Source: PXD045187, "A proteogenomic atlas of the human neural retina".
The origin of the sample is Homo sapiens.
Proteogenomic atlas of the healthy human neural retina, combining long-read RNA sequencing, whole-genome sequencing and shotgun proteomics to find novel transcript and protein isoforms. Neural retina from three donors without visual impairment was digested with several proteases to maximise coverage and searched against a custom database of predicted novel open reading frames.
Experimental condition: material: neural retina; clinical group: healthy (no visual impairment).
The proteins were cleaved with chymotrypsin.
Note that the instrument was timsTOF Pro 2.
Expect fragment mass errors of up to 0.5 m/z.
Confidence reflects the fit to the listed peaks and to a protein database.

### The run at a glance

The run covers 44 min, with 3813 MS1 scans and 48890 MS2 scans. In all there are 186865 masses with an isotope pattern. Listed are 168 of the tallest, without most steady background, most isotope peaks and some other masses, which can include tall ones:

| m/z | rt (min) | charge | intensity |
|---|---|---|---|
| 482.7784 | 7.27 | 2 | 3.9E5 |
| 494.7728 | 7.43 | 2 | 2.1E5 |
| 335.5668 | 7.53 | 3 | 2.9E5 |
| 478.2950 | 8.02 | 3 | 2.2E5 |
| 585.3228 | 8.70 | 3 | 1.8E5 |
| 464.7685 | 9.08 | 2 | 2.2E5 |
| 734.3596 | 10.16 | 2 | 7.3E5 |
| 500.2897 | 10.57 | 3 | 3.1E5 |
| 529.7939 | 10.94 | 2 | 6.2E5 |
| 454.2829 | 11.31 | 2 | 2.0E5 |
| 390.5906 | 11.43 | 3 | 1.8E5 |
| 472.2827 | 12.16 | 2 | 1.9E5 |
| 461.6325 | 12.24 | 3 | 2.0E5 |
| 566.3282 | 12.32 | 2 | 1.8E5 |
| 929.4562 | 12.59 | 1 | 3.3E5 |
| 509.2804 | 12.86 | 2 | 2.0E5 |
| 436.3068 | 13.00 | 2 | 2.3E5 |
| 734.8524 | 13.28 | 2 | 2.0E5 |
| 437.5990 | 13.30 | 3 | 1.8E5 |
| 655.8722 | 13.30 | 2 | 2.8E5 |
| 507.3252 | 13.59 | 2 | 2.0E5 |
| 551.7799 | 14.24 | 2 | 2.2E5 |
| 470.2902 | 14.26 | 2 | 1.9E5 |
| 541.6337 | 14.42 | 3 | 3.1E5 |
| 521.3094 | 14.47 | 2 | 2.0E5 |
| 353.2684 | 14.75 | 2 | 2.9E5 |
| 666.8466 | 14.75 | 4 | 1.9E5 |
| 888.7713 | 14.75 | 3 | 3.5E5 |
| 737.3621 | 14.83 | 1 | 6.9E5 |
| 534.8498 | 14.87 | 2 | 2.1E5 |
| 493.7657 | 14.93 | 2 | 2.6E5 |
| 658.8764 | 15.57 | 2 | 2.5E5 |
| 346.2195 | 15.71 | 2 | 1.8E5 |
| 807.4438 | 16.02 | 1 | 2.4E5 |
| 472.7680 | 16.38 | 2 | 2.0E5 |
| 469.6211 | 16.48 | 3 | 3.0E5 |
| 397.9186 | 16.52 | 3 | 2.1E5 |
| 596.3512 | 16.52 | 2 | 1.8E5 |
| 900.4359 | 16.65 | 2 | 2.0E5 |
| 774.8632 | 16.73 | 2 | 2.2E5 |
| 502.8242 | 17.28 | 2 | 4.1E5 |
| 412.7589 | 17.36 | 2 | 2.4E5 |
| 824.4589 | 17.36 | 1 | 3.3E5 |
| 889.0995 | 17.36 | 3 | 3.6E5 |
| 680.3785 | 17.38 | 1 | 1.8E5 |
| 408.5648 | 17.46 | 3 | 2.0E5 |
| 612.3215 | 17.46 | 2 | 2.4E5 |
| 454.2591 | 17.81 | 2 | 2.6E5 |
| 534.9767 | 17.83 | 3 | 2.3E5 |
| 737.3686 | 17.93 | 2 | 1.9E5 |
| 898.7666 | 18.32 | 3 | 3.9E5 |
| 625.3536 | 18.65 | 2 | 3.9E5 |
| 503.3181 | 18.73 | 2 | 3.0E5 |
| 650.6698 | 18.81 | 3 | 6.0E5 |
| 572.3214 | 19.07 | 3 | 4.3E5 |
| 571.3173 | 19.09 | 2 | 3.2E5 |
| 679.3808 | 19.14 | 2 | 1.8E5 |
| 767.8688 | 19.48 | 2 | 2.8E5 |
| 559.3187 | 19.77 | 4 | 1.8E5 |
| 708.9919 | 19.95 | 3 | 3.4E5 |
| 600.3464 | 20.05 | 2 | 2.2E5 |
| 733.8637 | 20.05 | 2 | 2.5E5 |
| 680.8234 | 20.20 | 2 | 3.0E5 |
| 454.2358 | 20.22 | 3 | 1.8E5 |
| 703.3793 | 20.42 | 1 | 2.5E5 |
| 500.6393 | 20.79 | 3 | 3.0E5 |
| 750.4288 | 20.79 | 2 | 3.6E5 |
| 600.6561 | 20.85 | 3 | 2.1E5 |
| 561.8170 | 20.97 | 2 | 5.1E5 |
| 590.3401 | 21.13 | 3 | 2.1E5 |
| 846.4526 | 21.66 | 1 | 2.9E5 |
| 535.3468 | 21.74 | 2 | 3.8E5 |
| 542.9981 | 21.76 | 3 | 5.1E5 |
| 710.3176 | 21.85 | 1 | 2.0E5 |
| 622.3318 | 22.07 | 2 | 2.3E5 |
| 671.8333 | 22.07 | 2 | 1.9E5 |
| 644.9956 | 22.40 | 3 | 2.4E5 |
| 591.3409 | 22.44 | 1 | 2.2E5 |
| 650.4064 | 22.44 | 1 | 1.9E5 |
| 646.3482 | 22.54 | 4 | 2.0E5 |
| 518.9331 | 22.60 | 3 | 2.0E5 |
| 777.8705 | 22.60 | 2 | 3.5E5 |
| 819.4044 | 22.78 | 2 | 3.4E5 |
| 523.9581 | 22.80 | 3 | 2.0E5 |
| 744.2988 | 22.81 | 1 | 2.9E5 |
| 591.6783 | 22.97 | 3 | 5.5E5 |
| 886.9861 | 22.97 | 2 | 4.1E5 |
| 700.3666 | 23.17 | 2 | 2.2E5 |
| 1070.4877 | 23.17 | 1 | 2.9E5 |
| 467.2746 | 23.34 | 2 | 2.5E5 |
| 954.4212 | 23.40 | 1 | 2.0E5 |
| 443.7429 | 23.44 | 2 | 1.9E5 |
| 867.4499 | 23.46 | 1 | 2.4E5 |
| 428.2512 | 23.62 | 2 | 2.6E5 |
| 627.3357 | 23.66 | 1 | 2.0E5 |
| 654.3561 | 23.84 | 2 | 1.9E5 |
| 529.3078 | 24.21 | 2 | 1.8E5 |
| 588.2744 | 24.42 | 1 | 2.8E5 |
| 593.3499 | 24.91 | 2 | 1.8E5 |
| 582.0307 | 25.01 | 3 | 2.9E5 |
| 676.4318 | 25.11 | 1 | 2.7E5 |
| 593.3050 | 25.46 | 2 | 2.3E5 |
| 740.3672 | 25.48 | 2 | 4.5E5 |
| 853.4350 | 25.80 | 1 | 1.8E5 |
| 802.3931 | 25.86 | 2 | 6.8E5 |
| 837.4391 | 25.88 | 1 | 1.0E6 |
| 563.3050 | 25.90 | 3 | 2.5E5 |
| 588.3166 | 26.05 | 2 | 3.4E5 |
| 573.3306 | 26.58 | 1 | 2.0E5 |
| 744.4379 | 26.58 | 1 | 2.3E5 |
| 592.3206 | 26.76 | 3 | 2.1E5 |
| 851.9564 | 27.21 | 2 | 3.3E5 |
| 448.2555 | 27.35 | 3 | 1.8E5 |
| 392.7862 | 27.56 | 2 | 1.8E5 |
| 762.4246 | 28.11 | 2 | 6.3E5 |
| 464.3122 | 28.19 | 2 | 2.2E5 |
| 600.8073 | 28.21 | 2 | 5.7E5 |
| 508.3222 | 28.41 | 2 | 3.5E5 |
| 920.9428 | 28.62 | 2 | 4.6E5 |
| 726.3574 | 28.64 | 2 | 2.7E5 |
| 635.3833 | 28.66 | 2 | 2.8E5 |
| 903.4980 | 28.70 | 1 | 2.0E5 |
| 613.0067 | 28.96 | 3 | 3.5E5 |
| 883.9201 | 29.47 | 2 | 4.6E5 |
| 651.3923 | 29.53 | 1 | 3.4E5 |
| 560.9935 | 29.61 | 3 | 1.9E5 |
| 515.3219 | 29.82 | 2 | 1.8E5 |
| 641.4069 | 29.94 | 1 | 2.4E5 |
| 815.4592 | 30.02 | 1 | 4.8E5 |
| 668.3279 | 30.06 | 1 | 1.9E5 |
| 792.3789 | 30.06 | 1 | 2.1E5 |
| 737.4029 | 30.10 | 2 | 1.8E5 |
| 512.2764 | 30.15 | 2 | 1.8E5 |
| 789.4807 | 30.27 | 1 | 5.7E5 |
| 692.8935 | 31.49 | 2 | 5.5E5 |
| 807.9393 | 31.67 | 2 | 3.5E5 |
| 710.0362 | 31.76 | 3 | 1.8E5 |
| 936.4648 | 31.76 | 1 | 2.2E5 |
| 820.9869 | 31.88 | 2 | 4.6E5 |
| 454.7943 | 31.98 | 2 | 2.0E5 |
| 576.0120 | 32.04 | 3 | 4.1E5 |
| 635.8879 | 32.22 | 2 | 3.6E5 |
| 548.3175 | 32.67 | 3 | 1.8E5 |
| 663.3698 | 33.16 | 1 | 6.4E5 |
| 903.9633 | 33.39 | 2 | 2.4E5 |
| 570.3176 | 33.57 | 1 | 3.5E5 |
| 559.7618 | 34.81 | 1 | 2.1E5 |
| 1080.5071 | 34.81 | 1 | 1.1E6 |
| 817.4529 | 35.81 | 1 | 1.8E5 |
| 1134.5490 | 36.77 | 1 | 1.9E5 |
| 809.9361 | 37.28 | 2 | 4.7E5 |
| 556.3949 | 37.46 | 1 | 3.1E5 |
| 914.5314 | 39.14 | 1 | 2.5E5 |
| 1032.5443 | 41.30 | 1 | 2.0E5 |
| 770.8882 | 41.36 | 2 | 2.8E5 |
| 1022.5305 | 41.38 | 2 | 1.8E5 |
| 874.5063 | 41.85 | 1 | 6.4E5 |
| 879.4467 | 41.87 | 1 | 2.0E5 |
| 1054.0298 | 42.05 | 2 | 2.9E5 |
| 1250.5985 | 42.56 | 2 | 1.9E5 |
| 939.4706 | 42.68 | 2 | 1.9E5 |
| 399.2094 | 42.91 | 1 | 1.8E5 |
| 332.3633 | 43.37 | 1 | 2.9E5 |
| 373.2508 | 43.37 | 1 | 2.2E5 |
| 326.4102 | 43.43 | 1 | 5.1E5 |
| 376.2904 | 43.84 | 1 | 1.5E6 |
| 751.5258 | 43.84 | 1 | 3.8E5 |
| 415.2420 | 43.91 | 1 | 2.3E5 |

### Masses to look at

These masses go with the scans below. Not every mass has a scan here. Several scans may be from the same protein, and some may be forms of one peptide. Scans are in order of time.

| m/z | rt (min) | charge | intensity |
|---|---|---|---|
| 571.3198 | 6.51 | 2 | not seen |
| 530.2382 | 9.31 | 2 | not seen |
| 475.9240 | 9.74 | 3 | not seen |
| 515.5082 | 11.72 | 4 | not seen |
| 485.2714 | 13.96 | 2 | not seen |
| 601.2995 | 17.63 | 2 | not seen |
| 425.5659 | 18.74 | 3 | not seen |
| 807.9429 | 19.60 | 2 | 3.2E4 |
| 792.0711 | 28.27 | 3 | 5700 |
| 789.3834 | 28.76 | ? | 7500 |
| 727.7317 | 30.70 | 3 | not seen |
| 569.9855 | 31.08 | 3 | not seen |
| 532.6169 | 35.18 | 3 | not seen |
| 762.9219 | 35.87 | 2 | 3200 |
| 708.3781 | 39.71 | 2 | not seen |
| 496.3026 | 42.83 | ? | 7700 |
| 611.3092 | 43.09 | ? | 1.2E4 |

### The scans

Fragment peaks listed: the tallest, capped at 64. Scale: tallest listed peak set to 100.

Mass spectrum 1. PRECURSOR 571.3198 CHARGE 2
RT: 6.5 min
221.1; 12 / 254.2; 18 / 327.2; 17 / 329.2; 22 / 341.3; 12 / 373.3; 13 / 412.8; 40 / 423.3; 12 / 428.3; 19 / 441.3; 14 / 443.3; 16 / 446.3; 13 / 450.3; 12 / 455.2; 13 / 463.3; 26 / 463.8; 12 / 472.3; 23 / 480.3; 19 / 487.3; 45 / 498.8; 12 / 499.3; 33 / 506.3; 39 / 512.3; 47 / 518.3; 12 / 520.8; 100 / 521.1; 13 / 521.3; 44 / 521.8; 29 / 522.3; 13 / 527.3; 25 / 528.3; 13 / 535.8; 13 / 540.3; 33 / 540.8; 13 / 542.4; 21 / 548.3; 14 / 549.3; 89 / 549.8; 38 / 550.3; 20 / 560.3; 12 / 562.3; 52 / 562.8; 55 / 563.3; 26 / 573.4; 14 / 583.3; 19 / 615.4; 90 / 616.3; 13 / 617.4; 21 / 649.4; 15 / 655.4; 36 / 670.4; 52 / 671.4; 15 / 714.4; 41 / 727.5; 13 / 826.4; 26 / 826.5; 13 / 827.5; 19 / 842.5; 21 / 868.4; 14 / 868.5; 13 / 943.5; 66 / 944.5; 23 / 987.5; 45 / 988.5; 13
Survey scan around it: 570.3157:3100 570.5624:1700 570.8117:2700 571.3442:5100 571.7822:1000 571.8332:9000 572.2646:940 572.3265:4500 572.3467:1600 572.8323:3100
ID: TPTQVKNRPT, probability 99%
From: Phosphatidylethanolamine-binding protein 1 (PEBP1, P30086)
Annotation: y3 = 373.3, b4 = 428.3, y8 2+ = 472.3, y4 = 487.3, y9 2+ = 520.8, b5 = 527.3, prec-H2O 2+ = 562.3, y5 = 615.4, y5 isotope = 616.3, b6 = 655.4, y6 = 714.4, y7 = 842.5, y8 = 943.5, y8 isotope = 944.5

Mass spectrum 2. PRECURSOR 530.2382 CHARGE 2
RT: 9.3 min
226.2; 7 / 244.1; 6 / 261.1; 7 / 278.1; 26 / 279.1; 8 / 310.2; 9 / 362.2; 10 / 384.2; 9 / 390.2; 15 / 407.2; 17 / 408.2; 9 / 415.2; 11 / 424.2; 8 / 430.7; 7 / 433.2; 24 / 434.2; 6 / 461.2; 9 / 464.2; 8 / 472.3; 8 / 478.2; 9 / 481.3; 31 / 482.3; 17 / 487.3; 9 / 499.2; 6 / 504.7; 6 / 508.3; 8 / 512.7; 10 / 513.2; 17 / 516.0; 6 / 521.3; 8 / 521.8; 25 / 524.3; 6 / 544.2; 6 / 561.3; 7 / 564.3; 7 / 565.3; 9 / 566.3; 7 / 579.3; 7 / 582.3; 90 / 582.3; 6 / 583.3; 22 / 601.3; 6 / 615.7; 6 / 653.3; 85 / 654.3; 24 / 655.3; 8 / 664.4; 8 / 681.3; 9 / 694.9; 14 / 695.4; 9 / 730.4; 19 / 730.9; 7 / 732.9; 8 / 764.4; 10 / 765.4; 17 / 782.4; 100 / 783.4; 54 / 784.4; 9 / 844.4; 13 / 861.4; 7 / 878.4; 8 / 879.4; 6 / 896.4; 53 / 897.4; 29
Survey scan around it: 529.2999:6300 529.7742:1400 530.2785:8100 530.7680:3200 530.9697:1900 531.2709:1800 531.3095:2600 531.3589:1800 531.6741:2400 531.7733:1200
ID: YNEATGNKY, probability 99%
From: Tubulin beta-2B chain (TUBB2B, Q9BVA1)
Annotation: b2-NH3 = 261.1, b2 = 278.1, y2 = 310.2, b3-NH3 = 390.2, b3 = 407.2, y3 = 424.2, b4-NH3 = 461.2, y4-NH3 = 464.2, b4 = 478.2, y4 = 481.3, prec-H2O 2+ = 521.3, b5-H2O = 561.3, y5-H2O = 564.3, y5-NH3 = 565.3, b5 = 579.3, y5 = 582.3, y6 = 653.3, y6 isotope = 654.3, y7-H2O = 764.4, y7-NH3 = 765.4, y7 = 782.4, y7 isotope = 783.4, b8-NH3 = 861.4, b8 = 878.4, y8 = 896.4, y8 isotope = 897.4

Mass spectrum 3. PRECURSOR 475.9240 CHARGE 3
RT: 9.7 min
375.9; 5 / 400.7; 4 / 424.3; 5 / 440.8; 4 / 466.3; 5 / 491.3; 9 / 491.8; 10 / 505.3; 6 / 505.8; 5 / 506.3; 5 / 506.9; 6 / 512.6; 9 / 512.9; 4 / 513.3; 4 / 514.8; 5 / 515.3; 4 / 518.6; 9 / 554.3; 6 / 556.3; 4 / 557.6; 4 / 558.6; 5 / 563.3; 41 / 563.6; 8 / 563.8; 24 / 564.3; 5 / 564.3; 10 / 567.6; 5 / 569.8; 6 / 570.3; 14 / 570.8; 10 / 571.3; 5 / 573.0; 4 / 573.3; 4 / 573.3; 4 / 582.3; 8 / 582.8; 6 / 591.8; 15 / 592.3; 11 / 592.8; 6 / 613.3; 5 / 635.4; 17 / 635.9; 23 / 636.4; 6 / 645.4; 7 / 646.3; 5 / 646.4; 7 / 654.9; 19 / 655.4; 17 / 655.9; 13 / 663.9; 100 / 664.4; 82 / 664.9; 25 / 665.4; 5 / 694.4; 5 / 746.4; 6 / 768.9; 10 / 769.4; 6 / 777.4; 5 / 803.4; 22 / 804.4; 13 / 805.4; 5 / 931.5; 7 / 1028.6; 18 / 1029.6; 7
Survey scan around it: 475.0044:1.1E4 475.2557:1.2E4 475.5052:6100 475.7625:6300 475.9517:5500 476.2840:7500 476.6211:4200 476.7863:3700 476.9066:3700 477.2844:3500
ID: VGSGPPKGTGLHRY, probability 99%
From: Phosphatidylethanolamine-binding protein 1 (PEBP1, P30086)
Annotation: y8 2+ = 466.3, y9 2+ = 514.8, y10 2+ = 563.3, y4-H2O = 570.3, y11 2+ = 591.8, y12 2+ = 635.4, y5 = 645.4, y13-H2O 2+ = 654.9, y13 2+ = 663.9, y6 = 746.4, y7 = 803.4, y7 isotope = 804.4, y8 = 931.5, y9 = 1028.6, y9 isotope = 1029.6

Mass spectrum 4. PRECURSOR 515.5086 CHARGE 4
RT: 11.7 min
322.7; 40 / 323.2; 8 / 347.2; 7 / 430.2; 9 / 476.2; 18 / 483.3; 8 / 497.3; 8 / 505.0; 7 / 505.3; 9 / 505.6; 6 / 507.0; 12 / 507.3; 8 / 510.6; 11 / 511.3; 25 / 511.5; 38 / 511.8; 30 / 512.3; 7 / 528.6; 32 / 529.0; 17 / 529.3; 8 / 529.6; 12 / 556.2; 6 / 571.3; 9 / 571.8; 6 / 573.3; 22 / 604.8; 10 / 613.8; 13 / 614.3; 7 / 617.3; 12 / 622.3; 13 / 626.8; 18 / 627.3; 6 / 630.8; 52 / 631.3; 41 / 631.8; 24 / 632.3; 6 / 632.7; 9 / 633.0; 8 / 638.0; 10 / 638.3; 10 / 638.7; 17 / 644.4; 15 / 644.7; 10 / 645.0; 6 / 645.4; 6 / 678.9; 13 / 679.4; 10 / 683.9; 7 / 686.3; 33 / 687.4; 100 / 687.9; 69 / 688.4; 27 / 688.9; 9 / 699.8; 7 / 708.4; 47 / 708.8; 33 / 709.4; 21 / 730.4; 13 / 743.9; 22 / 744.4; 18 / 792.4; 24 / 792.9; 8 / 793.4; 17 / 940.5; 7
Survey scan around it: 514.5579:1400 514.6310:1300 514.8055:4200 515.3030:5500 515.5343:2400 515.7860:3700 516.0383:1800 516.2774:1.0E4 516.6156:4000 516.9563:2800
ID: KCDEPILSNRSGDHRGKF, probability 99%
From: Phosphatidylethanolamine-binding protein 1 (PEBP1, P30086)
Annotation: y5 2+ = 322.7, b3 = 347.2, b4 = 476.2, y4 = 507.3, prec-H2O 4+ = 511.3, y14 3+ = 528.6, b5-NH3 = 556.2, y15 3+ = 571.8, b5 = 573.3, y5-NH3 = 627.3, y11 2+ = 630.8, y5 = 644.4, b6 = 686.3, y12 2+ = 687.4, b13 2+ = 708.4, y13 2+ = 743.9, y14 2+ = 792.4

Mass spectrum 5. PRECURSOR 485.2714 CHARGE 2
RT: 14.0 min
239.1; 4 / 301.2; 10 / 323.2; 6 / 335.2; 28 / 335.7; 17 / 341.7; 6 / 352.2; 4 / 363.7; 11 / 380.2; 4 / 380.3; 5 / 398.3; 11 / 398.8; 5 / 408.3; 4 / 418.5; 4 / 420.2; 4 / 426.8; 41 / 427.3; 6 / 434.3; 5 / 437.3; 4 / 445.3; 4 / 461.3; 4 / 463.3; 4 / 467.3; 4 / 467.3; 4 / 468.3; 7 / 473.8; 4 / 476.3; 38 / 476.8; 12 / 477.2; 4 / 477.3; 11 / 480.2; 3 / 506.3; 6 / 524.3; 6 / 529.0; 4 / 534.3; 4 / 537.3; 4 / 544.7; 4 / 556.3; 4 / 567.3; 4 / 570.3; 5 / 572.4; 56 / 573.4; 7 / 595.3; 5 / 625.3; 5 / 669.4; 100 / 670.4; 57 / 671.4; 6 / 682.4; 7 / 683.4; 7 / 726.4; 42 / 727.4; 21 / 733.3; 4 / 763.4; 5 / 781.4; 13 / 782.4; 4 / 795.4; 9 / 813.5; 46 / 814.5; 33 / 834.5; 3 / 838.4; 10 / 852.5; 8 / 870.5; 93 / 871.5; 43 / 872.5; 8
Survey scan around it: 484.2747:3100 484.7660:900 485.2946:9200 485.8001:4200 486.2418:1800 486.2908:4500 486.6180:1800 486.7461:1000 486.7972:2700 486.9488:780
Compared with scan 3, this peptide measures about 456.22 Da lighter. Shifted by that mass, divided by the ion's charge: scan 3's y9 to 572.4 (y6 here), y10 2+ to 335.2 (y7 2+ here), y11 2+ to 363.7 (y8 2+ here).
ID: VGSGPPKGTGL, probability 99%
From: Phosphatidylethanolamine-binding protein 1 (PEBP1, P30086)
Annotation: b4 = 301.2, y7 2+ = 335.2, y8 2+ = 363.7, b5-H2O = 380.3, b5 = 398.3, a6 = 467.3, prec-H2O 2+ = 476.3, y6 = 572.4, y6 isotope = 573.4, a7 = 595.3, y7 = 669.4, y7 isotope = 670.4, y8 = 726.4, y8 isotope = 727.4, b9-H2O = 763.4, b9 = 781.4, b9 isotope = 782.4, y9-H2O = 795.4, y9 = 813.5, b10 = 838.4, y10-H2O = 852.5, y10 = 870.5, y10 isotope = 871.5

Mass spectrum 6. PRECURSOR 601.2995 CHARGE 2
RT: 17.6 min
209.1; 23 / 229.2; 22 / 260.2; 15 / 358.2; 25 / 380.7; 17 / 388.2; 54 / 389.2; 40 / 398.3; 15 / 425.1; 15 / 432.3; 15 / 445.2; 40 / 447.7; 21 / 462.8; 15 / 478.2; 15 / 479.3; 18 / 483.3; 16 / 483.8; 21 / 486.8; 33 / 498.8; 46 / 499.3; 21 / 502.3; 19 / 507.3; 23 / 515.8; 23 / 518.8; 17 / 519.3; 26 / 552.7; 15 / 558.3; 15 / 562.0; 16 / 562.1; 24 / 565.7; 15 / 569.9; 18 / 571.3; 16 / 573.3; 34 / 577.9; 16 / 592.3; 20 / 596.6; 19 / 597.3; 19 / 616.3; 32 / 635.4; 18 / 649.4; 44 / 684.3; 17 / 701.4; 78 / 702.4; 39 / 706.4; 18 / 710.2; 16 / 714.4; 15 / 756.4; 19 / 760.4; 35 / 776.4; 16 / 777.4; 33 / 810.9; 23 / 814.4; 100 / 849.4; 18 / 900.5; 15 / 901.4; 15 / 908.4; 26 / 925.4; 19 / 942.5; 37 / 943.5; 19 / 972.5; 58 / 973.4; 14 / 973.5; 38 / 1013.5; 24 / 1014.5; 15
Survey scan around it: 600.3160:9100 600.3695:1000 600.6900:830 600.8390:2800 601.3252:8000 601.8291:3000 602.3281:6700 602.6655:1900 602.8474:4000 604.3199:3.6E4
ID: TSAQLQQHAAF, probability 99%
From: Isoform 2 of Muscleblind-like protein 2 (MBNL2, Q5VZF2-2) (or a close relative)
Annotation: b3 = 260.2, b4 = 388.2, y4 = 445.2, b5-H2O or b9 2+ = 483.3, y9 2+ = 507.3, y5 = 573.3, prec-H2O 2+ = 592.3, y6-NH3 = 684.3, y6 = 701.4, y6 isotope = 702.4, y7 = 814.4, y8-NH3 = 925.4, y8 = 942.5, y8 isotope = 943.5, y9 = 1013.5, y9 isotope = 1014.5

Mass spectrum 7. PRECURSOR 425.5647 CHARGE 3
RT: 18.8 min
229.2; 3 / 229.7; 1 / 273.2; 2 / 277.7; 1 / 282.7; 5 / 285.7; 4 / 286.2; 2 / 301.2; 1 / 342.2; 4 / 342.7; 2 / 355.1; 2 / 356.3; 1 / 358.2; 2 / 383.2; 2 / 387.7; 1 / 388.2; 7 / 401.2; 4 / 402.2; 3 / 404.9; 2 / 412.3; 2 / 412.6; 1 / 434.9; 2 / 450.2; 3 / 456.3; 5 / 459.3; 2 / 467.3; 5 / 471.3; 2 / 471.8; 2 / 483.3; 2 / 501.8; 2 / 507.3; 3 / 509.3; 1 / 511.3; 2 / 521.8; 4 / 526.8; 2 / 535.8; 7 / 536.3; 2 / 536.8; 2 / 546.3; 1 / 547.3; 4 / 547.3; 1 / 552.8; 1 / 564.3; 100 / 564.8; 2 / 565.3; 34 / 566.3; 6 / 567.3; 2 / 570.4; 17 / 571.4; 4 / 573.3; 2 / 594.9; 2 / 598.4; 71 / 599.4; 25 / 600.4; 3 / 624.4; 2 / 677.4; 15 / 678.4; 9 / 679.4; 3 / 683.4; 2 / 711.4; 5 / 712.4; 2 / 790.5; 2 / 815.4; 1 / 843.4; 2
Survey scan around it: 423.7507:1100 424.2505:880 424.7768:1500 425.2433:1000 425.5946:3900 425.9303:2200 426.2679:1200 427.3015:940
ID: SGRSPLLPREY, probability 99%
From: Isoform 2 of C-terminal-binding protein 2 (CTBP2, P56545-2)
Annotation: y4 2+ = 282.7, b4 = 388.2, b8 2+ = 404.9, y3-NH3 = 450.2, y4 = 564.3, a6 = 570.4, b6 = 598.4, b6 isotope = 599.4, y5 = 677.4, y5 isotope = 678.4, b7 = 711.4, b7 isotope = 712.4

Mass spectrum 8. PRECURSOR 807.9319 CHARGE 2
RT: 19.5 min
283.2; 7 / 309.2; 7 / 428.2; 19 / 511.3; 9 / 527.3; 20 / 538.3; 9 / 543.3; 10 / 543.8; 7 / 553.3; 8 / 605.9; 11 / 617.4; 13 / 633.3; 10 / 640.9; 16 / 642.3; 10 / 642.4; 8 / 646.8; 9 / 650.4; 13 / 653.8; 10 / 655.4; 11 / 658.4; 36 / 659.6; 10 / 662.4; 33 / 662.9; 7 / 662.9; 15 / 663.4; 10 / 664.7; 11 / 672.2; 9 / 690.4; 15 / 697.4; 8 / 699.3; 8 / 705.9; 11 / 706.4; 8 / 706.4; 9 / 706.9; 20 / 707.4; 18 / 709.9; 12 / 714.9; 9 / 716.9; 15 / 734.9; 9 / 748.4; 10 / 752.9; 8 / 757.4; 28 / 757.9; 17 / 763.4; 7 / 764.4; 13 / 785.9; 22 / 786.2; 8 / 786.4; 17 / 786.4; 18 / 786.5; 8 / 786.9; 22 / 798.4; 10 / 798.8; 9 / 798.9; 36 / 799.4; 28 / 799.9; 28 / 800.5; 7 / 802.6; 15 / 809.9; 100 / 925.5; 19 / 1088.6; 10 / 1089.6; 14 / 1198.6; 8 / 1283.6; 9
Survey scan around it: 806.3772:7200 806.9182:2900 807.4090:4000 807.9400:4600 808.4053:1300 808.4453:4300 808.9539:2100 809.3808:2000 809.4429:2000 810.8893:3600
Compared with scan 1, this peptide measures about 473.22 Da heavier. Recurring here: scan 1's b4, b5 and b6. Moved by the same mass, divided by the ion's charge: scan 1's y5 to 1088.6 (y9 here), y9 2+ to 757.4 (y13 2+ here).
ID: TPTQVKNRPTSISW, probability 99%
From: Phosphatidylethanolamine-binding protein 1 (PEBP1, P30086)
Annotation: b3-NH3 = 283.2, b4 = 428.2, b5 = 527.3, b6 = 655.4, y11 2+ = 658.4, b12 2+ = 662.4, y6 = 690.4, y13 2+ = 757.4, prec-H2O 2+ = 798.9, b8 = 925.5, y9 = 1088.6

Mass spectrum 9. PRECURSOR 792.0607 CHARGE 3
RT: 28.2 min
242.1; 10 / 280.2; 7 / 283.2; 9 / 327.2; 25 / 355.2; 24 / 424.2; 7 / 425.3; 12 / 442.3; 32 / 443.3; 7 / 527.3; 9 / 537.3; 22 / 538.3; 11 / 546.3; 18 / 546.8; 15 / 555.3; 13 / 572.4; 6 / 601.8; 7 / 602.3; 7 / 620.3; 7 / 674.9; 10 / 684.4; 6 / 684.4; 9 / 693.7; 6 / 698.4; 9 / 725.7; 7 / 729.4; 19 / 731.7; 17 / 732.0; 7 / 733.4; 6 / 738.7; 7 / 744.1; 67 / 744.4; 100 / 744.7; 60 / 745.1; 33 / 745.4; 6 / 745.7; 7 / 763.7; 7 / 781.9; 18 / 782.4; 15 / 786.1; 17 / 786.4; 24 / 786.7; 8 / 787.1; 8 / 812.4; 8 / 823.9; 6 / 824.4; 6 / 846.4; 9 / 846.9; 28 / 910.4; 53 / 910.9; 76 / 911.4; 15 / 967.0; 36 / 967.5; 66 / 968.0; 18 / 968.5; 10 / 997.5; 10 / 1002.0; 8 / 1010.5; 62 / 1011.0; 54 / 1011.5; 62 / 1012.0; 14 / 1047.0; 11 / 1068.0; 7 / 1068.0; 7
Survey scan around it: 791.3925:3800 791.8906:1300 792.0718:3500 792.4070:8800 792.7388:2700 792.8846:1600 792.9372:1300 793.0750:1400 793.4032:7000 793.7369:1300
ID: SGPLSLQEVDEQPQHPLHVTY, probability 99%
From: Phosphatidylethanolamine-binding protein 1 (PEBP1, P30086)
Annotation: b3 = 242.1, y2 = 283.2, a4 = 327.2, b4 = 355.2, b5-H2O = 424.2, b5 = 442.3, b5 isotope = 443.3, a6 = 527.3, b6-H2O = 537.3, y9 2+ = 546.3, b6 = 555.3, y11 2+ = 674.9, b19 3+ = 698.4, y6 = 729.4, y19 3+ = 744.4, y13 2+ = 781.9, prec-H2O 3+ = 786.4, b8 = 812.4, y14 2+ = 846.4, y15 2+ = 910.4, y16 2+ = 967.5, b18 2+ = 997.5, y17 2+ = 1010.5, b19 2+ = 1047.0

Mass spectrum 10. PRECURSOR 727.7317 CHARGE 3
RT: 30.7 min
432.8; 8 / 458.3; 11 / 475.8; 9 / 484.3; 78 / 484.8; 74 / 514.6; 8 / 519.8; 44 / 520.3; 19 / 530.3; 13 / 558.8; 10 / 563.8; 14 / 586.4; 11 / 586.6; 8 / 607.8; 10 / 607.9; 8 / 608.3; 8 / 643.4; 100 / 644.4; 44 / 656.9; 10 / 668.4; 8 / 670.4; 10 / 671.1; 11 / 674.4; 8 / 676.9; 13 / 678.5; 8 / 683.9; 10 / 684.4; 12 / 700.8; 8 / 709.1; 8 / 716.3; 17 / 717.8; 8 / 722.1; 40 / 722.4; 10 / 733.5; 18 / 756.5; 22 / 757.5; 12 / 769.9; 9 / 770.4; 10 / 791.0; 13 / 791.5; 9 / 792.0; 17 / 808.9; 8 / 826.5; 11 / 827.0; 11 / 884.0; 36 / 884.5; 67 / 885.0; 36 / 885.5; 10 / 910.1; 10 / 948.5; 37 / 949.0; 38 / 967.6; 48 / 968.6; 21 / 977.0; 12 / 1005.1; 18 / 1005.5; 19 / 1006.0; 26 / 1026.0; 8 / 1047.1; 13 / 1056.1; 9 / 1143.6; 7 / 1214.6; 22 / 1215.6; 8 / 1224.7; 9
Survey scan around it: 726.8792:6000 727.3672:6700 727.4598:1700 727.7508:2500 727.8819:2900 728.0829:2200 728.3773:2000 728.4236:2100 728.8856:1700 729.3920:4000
ID: ATLEDADIKSVAPNLGQARVL, probability 99%
From: Isoform 2 of C-terminal-binding protein 2 (CTBP2, P56545-2)
Annotation: y4 = 458.3, y9 2+ = 484.3, y10 2+ = 519.8, b5 = 530.3, y5 = 586.4, b12 2+ = 607.8, y6 = 643.4, y6 isotope = 644.4, y13 2+ = 676.9, b7 = 716.3, prec-H2O 3+ = 722.1, y14 2+ = 733.5, y7 = 756.5, y7 isotope = 757.5, b15 2+ = 769.9, y15 2+ = 791.0, y16 2+ = 826.5, y17 2+ = 884.0, y18 2+ = 949.0, y9 = 967.6, y9 isotope = 968.6, y19 2+ = 1005.5, b20 2+ = 1026.0, y20 2+ = 1056.1, b11 = 1143.6, b12 = 1214.6, b12 isotope = 1215.6, y12 = 1224.7

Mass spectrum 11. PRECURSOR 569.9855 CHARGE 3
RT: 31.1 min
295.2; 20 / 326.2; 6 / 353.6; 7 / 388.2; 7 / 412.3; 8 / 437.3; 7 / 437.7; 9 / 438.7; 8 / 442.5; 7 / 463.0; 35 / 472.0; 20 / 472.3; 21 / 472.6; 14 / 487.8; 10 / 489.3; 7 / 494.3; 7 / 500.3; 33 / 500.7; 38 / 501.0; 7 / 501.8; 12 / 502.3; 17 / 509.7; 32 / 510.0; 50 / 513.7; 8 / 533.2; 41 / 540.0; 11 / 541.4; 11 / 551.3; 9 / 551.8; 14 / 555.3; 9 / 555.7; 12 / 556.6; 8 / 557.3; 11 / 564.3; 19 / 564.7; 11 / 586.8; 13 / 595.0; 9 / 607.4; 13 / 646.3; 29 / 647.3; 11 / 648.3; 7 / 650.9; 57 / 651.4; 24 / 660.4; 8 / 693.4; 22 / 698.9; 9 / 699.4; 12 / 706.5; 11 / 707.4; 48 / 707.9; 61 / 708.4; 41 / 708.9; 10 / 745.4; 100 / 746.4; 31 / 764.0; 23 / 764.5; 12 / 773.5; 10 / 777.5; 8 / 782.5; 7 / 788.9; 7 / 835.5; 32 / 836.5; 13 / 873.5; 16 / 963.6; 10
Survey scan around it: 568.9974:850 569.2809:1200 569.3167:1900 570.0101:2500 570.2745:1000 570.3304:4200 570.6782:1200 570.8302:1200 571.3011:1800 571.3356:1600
ID: TC(cam)RDIVKEVAKIIY, probability 99%
From: Proteasome subunit alpha type-3 (PSMA3, P25788)
Annotation: y2 = 295.2, b7 2+ = 437.3, b13 3+ = 510.0, b4 = 533.2, b9 2+ = 551.3, prec-H2O 3+ = 564.3, b10 2+ = 586.8, y5 = 607.4, b5 = 646.3, b5 isotope = 647.3, b11 2+ = 650.9, y6 = 706.5, b12 2+ = 707.4, b6 = 745.4, b6 isotope = 746.4, b13 2+ = 764.0, y7 = 835.5, y7 isotope = 836.5, b7 = 873.5, y8 = 963.6

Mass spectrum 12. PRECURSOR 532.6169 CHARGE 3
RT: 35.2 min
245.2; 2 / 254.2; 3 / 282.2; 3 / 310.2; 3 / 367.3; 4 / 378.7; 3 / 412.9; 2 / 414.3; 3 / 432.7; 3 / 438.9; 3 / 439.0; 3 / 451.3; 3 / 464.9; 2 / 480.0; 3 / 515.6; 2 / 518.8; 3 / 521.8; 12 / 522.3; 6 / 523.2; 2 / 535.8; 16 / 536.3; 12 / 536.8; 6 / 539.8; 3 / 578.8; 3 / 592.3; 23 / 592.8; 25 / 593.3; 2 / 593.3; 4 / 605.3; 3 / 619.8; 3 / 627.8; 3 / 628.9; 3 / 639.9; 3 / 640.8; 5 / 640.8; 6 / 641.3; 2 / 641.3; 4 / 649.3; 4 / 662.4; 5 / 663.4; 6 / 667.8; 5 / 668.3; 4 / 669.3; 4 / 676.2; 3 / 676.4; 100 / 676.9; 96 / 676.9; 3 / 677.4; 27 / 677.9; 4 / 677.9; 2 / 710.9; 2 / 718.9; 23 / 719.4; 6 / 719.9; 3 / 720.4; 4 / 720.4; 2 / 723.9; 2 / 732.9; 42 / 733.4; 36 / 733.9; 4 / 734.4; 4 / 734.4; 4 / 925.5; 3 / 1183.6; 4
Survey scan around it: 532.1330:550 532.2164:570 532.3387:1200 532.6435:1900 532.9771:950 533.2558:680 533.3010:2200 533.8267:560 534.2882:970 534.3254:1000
ID: KIGDQEFDHLPALL, probability 99%
From: Crk-like protein (CRKL, P46109)
Annotation: y2 = 245.2, b3-NH3 = 282.2, b4 = 414.3, b9 2+ = 535.8, y11 2+ = 649.3, y6 = 663.4, b12 2+ = 676.4, b13 2+ = 732.9, y8 = 925.5, b10 = 1183.6

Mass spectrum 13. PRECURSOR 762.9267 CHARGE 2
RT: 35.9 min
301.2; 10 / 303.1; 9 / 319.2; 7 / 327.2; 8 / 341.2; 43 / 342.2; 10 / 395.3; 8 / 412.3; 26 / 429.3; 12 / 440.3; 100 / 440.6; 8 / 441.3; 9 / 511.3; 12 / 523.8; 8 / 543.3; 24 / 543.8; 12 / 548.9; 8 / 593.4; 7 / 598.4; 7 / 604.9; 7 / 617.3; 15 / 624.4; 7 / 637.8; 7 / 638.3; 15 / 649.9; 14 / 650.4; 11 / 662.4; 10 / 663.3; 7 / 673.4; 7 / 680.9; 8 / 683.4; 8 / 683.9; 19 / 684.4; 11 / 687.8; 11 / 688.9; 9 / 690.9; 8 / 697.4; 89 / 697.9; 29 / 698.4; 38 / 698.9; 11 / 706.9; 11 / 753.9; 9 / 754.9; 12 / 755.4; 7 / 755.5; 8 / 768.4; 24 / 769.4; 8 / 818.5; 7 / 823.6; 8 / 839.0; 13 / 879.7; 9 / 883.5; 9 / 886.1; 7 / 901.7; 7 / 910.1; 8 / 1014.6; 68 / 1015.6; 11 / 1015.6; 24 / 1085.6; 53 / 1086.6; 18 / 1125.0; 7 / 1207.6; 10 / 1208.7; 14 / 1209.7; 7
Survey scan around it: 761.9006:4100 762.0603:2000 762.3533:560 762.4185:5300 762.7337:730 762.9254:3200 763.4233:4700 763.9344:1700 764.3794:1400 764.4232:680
ID: (ac)-ALNVAPVRDTKWL, probability 99%
From: Isoform 2 of Muscleblind-like protein 2 (MBNL2, Q5VZF2-2) (or a close relative)
Annotation: y2-NH3 = 301.2, b3 = 341.2, a4 = 412.3, y3-NH3 = 429.3, b4 = 440.3, b5 = 511.3, y9 2+ = 543.3, y11 2+ = 649.9, y5 = 662.4, b12 2+ or y12-H2O 2+ = 697.4, prec-H2O 2+ = 753.9, y6 = 818.5, y8 = 1014.6, y8 isotope = 1015.6, y9 = 1085.6, y9 isotope = 1086.6, b11 = 1207.6

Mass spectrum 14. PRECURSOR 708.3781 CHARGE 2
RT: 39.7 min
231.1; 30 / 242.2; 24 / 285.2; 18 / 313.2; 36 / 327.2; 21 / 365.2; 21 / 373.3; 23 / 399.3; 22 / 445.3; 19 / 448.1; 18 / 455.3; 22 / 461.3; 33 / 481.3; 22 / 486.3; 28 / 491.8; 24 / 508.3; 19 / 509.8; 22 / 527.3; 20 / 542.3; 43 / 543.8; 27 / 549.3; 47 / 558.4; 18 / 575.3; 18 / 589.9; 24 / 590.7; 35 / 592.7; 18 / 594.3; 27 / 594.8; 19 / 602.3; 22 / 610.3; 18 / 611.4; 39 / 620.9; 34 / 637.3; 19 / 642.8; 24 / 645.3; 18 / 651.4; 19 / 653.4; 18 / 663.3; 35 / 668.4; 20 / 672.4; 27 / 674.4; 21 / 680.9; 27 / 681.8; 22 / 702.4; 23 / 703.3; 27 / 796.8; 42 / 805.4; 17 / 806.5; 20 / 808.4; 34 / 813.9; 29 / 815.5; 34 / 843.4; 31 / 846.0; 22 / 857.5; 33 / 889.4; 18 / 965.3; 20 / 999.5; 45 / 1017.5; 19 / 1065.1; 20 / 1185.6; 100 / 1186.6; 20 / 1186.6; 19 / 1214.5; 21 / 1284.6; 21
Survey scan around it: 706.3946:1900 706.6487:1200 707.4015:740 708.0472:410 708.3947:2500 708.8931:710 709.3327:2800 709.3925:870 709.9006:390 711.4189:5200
ID: GALLQQGFDSPAVL, probability 99%
From: Isoform 2 of C-terminal-binding protein 2 (CTBP2, P56545-2)
Annotation: y2 = 231.1, b3 = 242.2, a4 = 327.2, y4 = 399.3, a5 = 455.3, y5 = 486.3, b6-NH3 = 594.3, b6 = 611.4, b7-NH3 = 651.4, b7 = 668.4, y8 = 805.4, b8 = 815.5, b10-H2O = 999.5, b10 = 1017.5, b12 = 1185.6, b12 isotope = 1186.6, b13 = 1284.6

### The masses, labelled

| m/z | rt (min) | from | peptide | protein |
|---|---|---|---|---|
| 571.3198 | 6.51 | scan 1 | TPTQVKNRPT | PEBP1 |
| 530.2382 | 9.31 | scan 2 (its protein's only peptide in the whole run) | YNEATGNKY | TUBB2B (rests on one peptide) |
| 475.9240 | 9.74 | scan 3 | VGSGPPKGTGLHRY | PEBP1 |
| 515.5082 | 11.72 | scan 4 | KCDEPILSNRSGDHRGKF | PEBP1 |
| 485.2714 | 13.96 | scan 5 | VGSGPPKGTGL | PEBP1 |
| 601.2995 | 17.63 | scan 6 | TSAQLQQHAAF | MBNL2 (or a close relative) |
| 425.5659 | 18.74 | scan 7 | SGRSPLLPREY | CTBP2 |
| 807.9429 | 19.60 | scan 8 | TPTQVKNRPTSISW | PEBP1 |
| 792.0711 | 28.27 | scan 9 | SGPLSLQEVDEQPQHPLHVTY | PEBP1 |
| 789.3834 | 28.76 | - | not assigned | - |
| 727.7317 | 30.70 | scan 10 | ATLEDADIKSVAPNLGQARVL | CTBP2 |
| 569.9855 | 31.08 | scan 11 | TC(cam)RDIVKEVAKIIY | PSMA3 |
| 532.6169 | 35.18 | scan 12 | KIGDQEFDHLPALL | CRKL |
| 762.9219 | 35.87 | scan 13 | (ac)-ALNVAPVRDTKWL | MBNL2 (or a close relative) |
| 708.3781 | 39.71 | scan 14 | GALLQQGFDSPAVL | CTBP2 |
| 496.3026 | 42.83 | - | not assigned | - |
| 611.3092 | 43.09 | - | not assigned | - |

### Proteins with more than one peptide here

- Scans 1, 3, 4, 5, 8 and 9: 6 peptides of Phosphatidylethanolamine-binding protein 1 (PEBP1, P30086). These scans cover residues 9-29, 42-55, 107-120 and 132-149 of its 187 residues.
- Scans 6 and 13: 2 peptides of Isoform 2 of Muscleblind-like protein 2 (MBNL2, Q5VZF2-2). These scans cover residues 2-14 and 306-316 of its 367 residues. Each could also come from a close relative.
- Scans 7, 10 and 14: 3 peptides of Isoform 2 of C-terminal-binding protein 2 (CTBP2, P56545-2). These scans cover residues 100-110 and 308-342 of its 985 residues.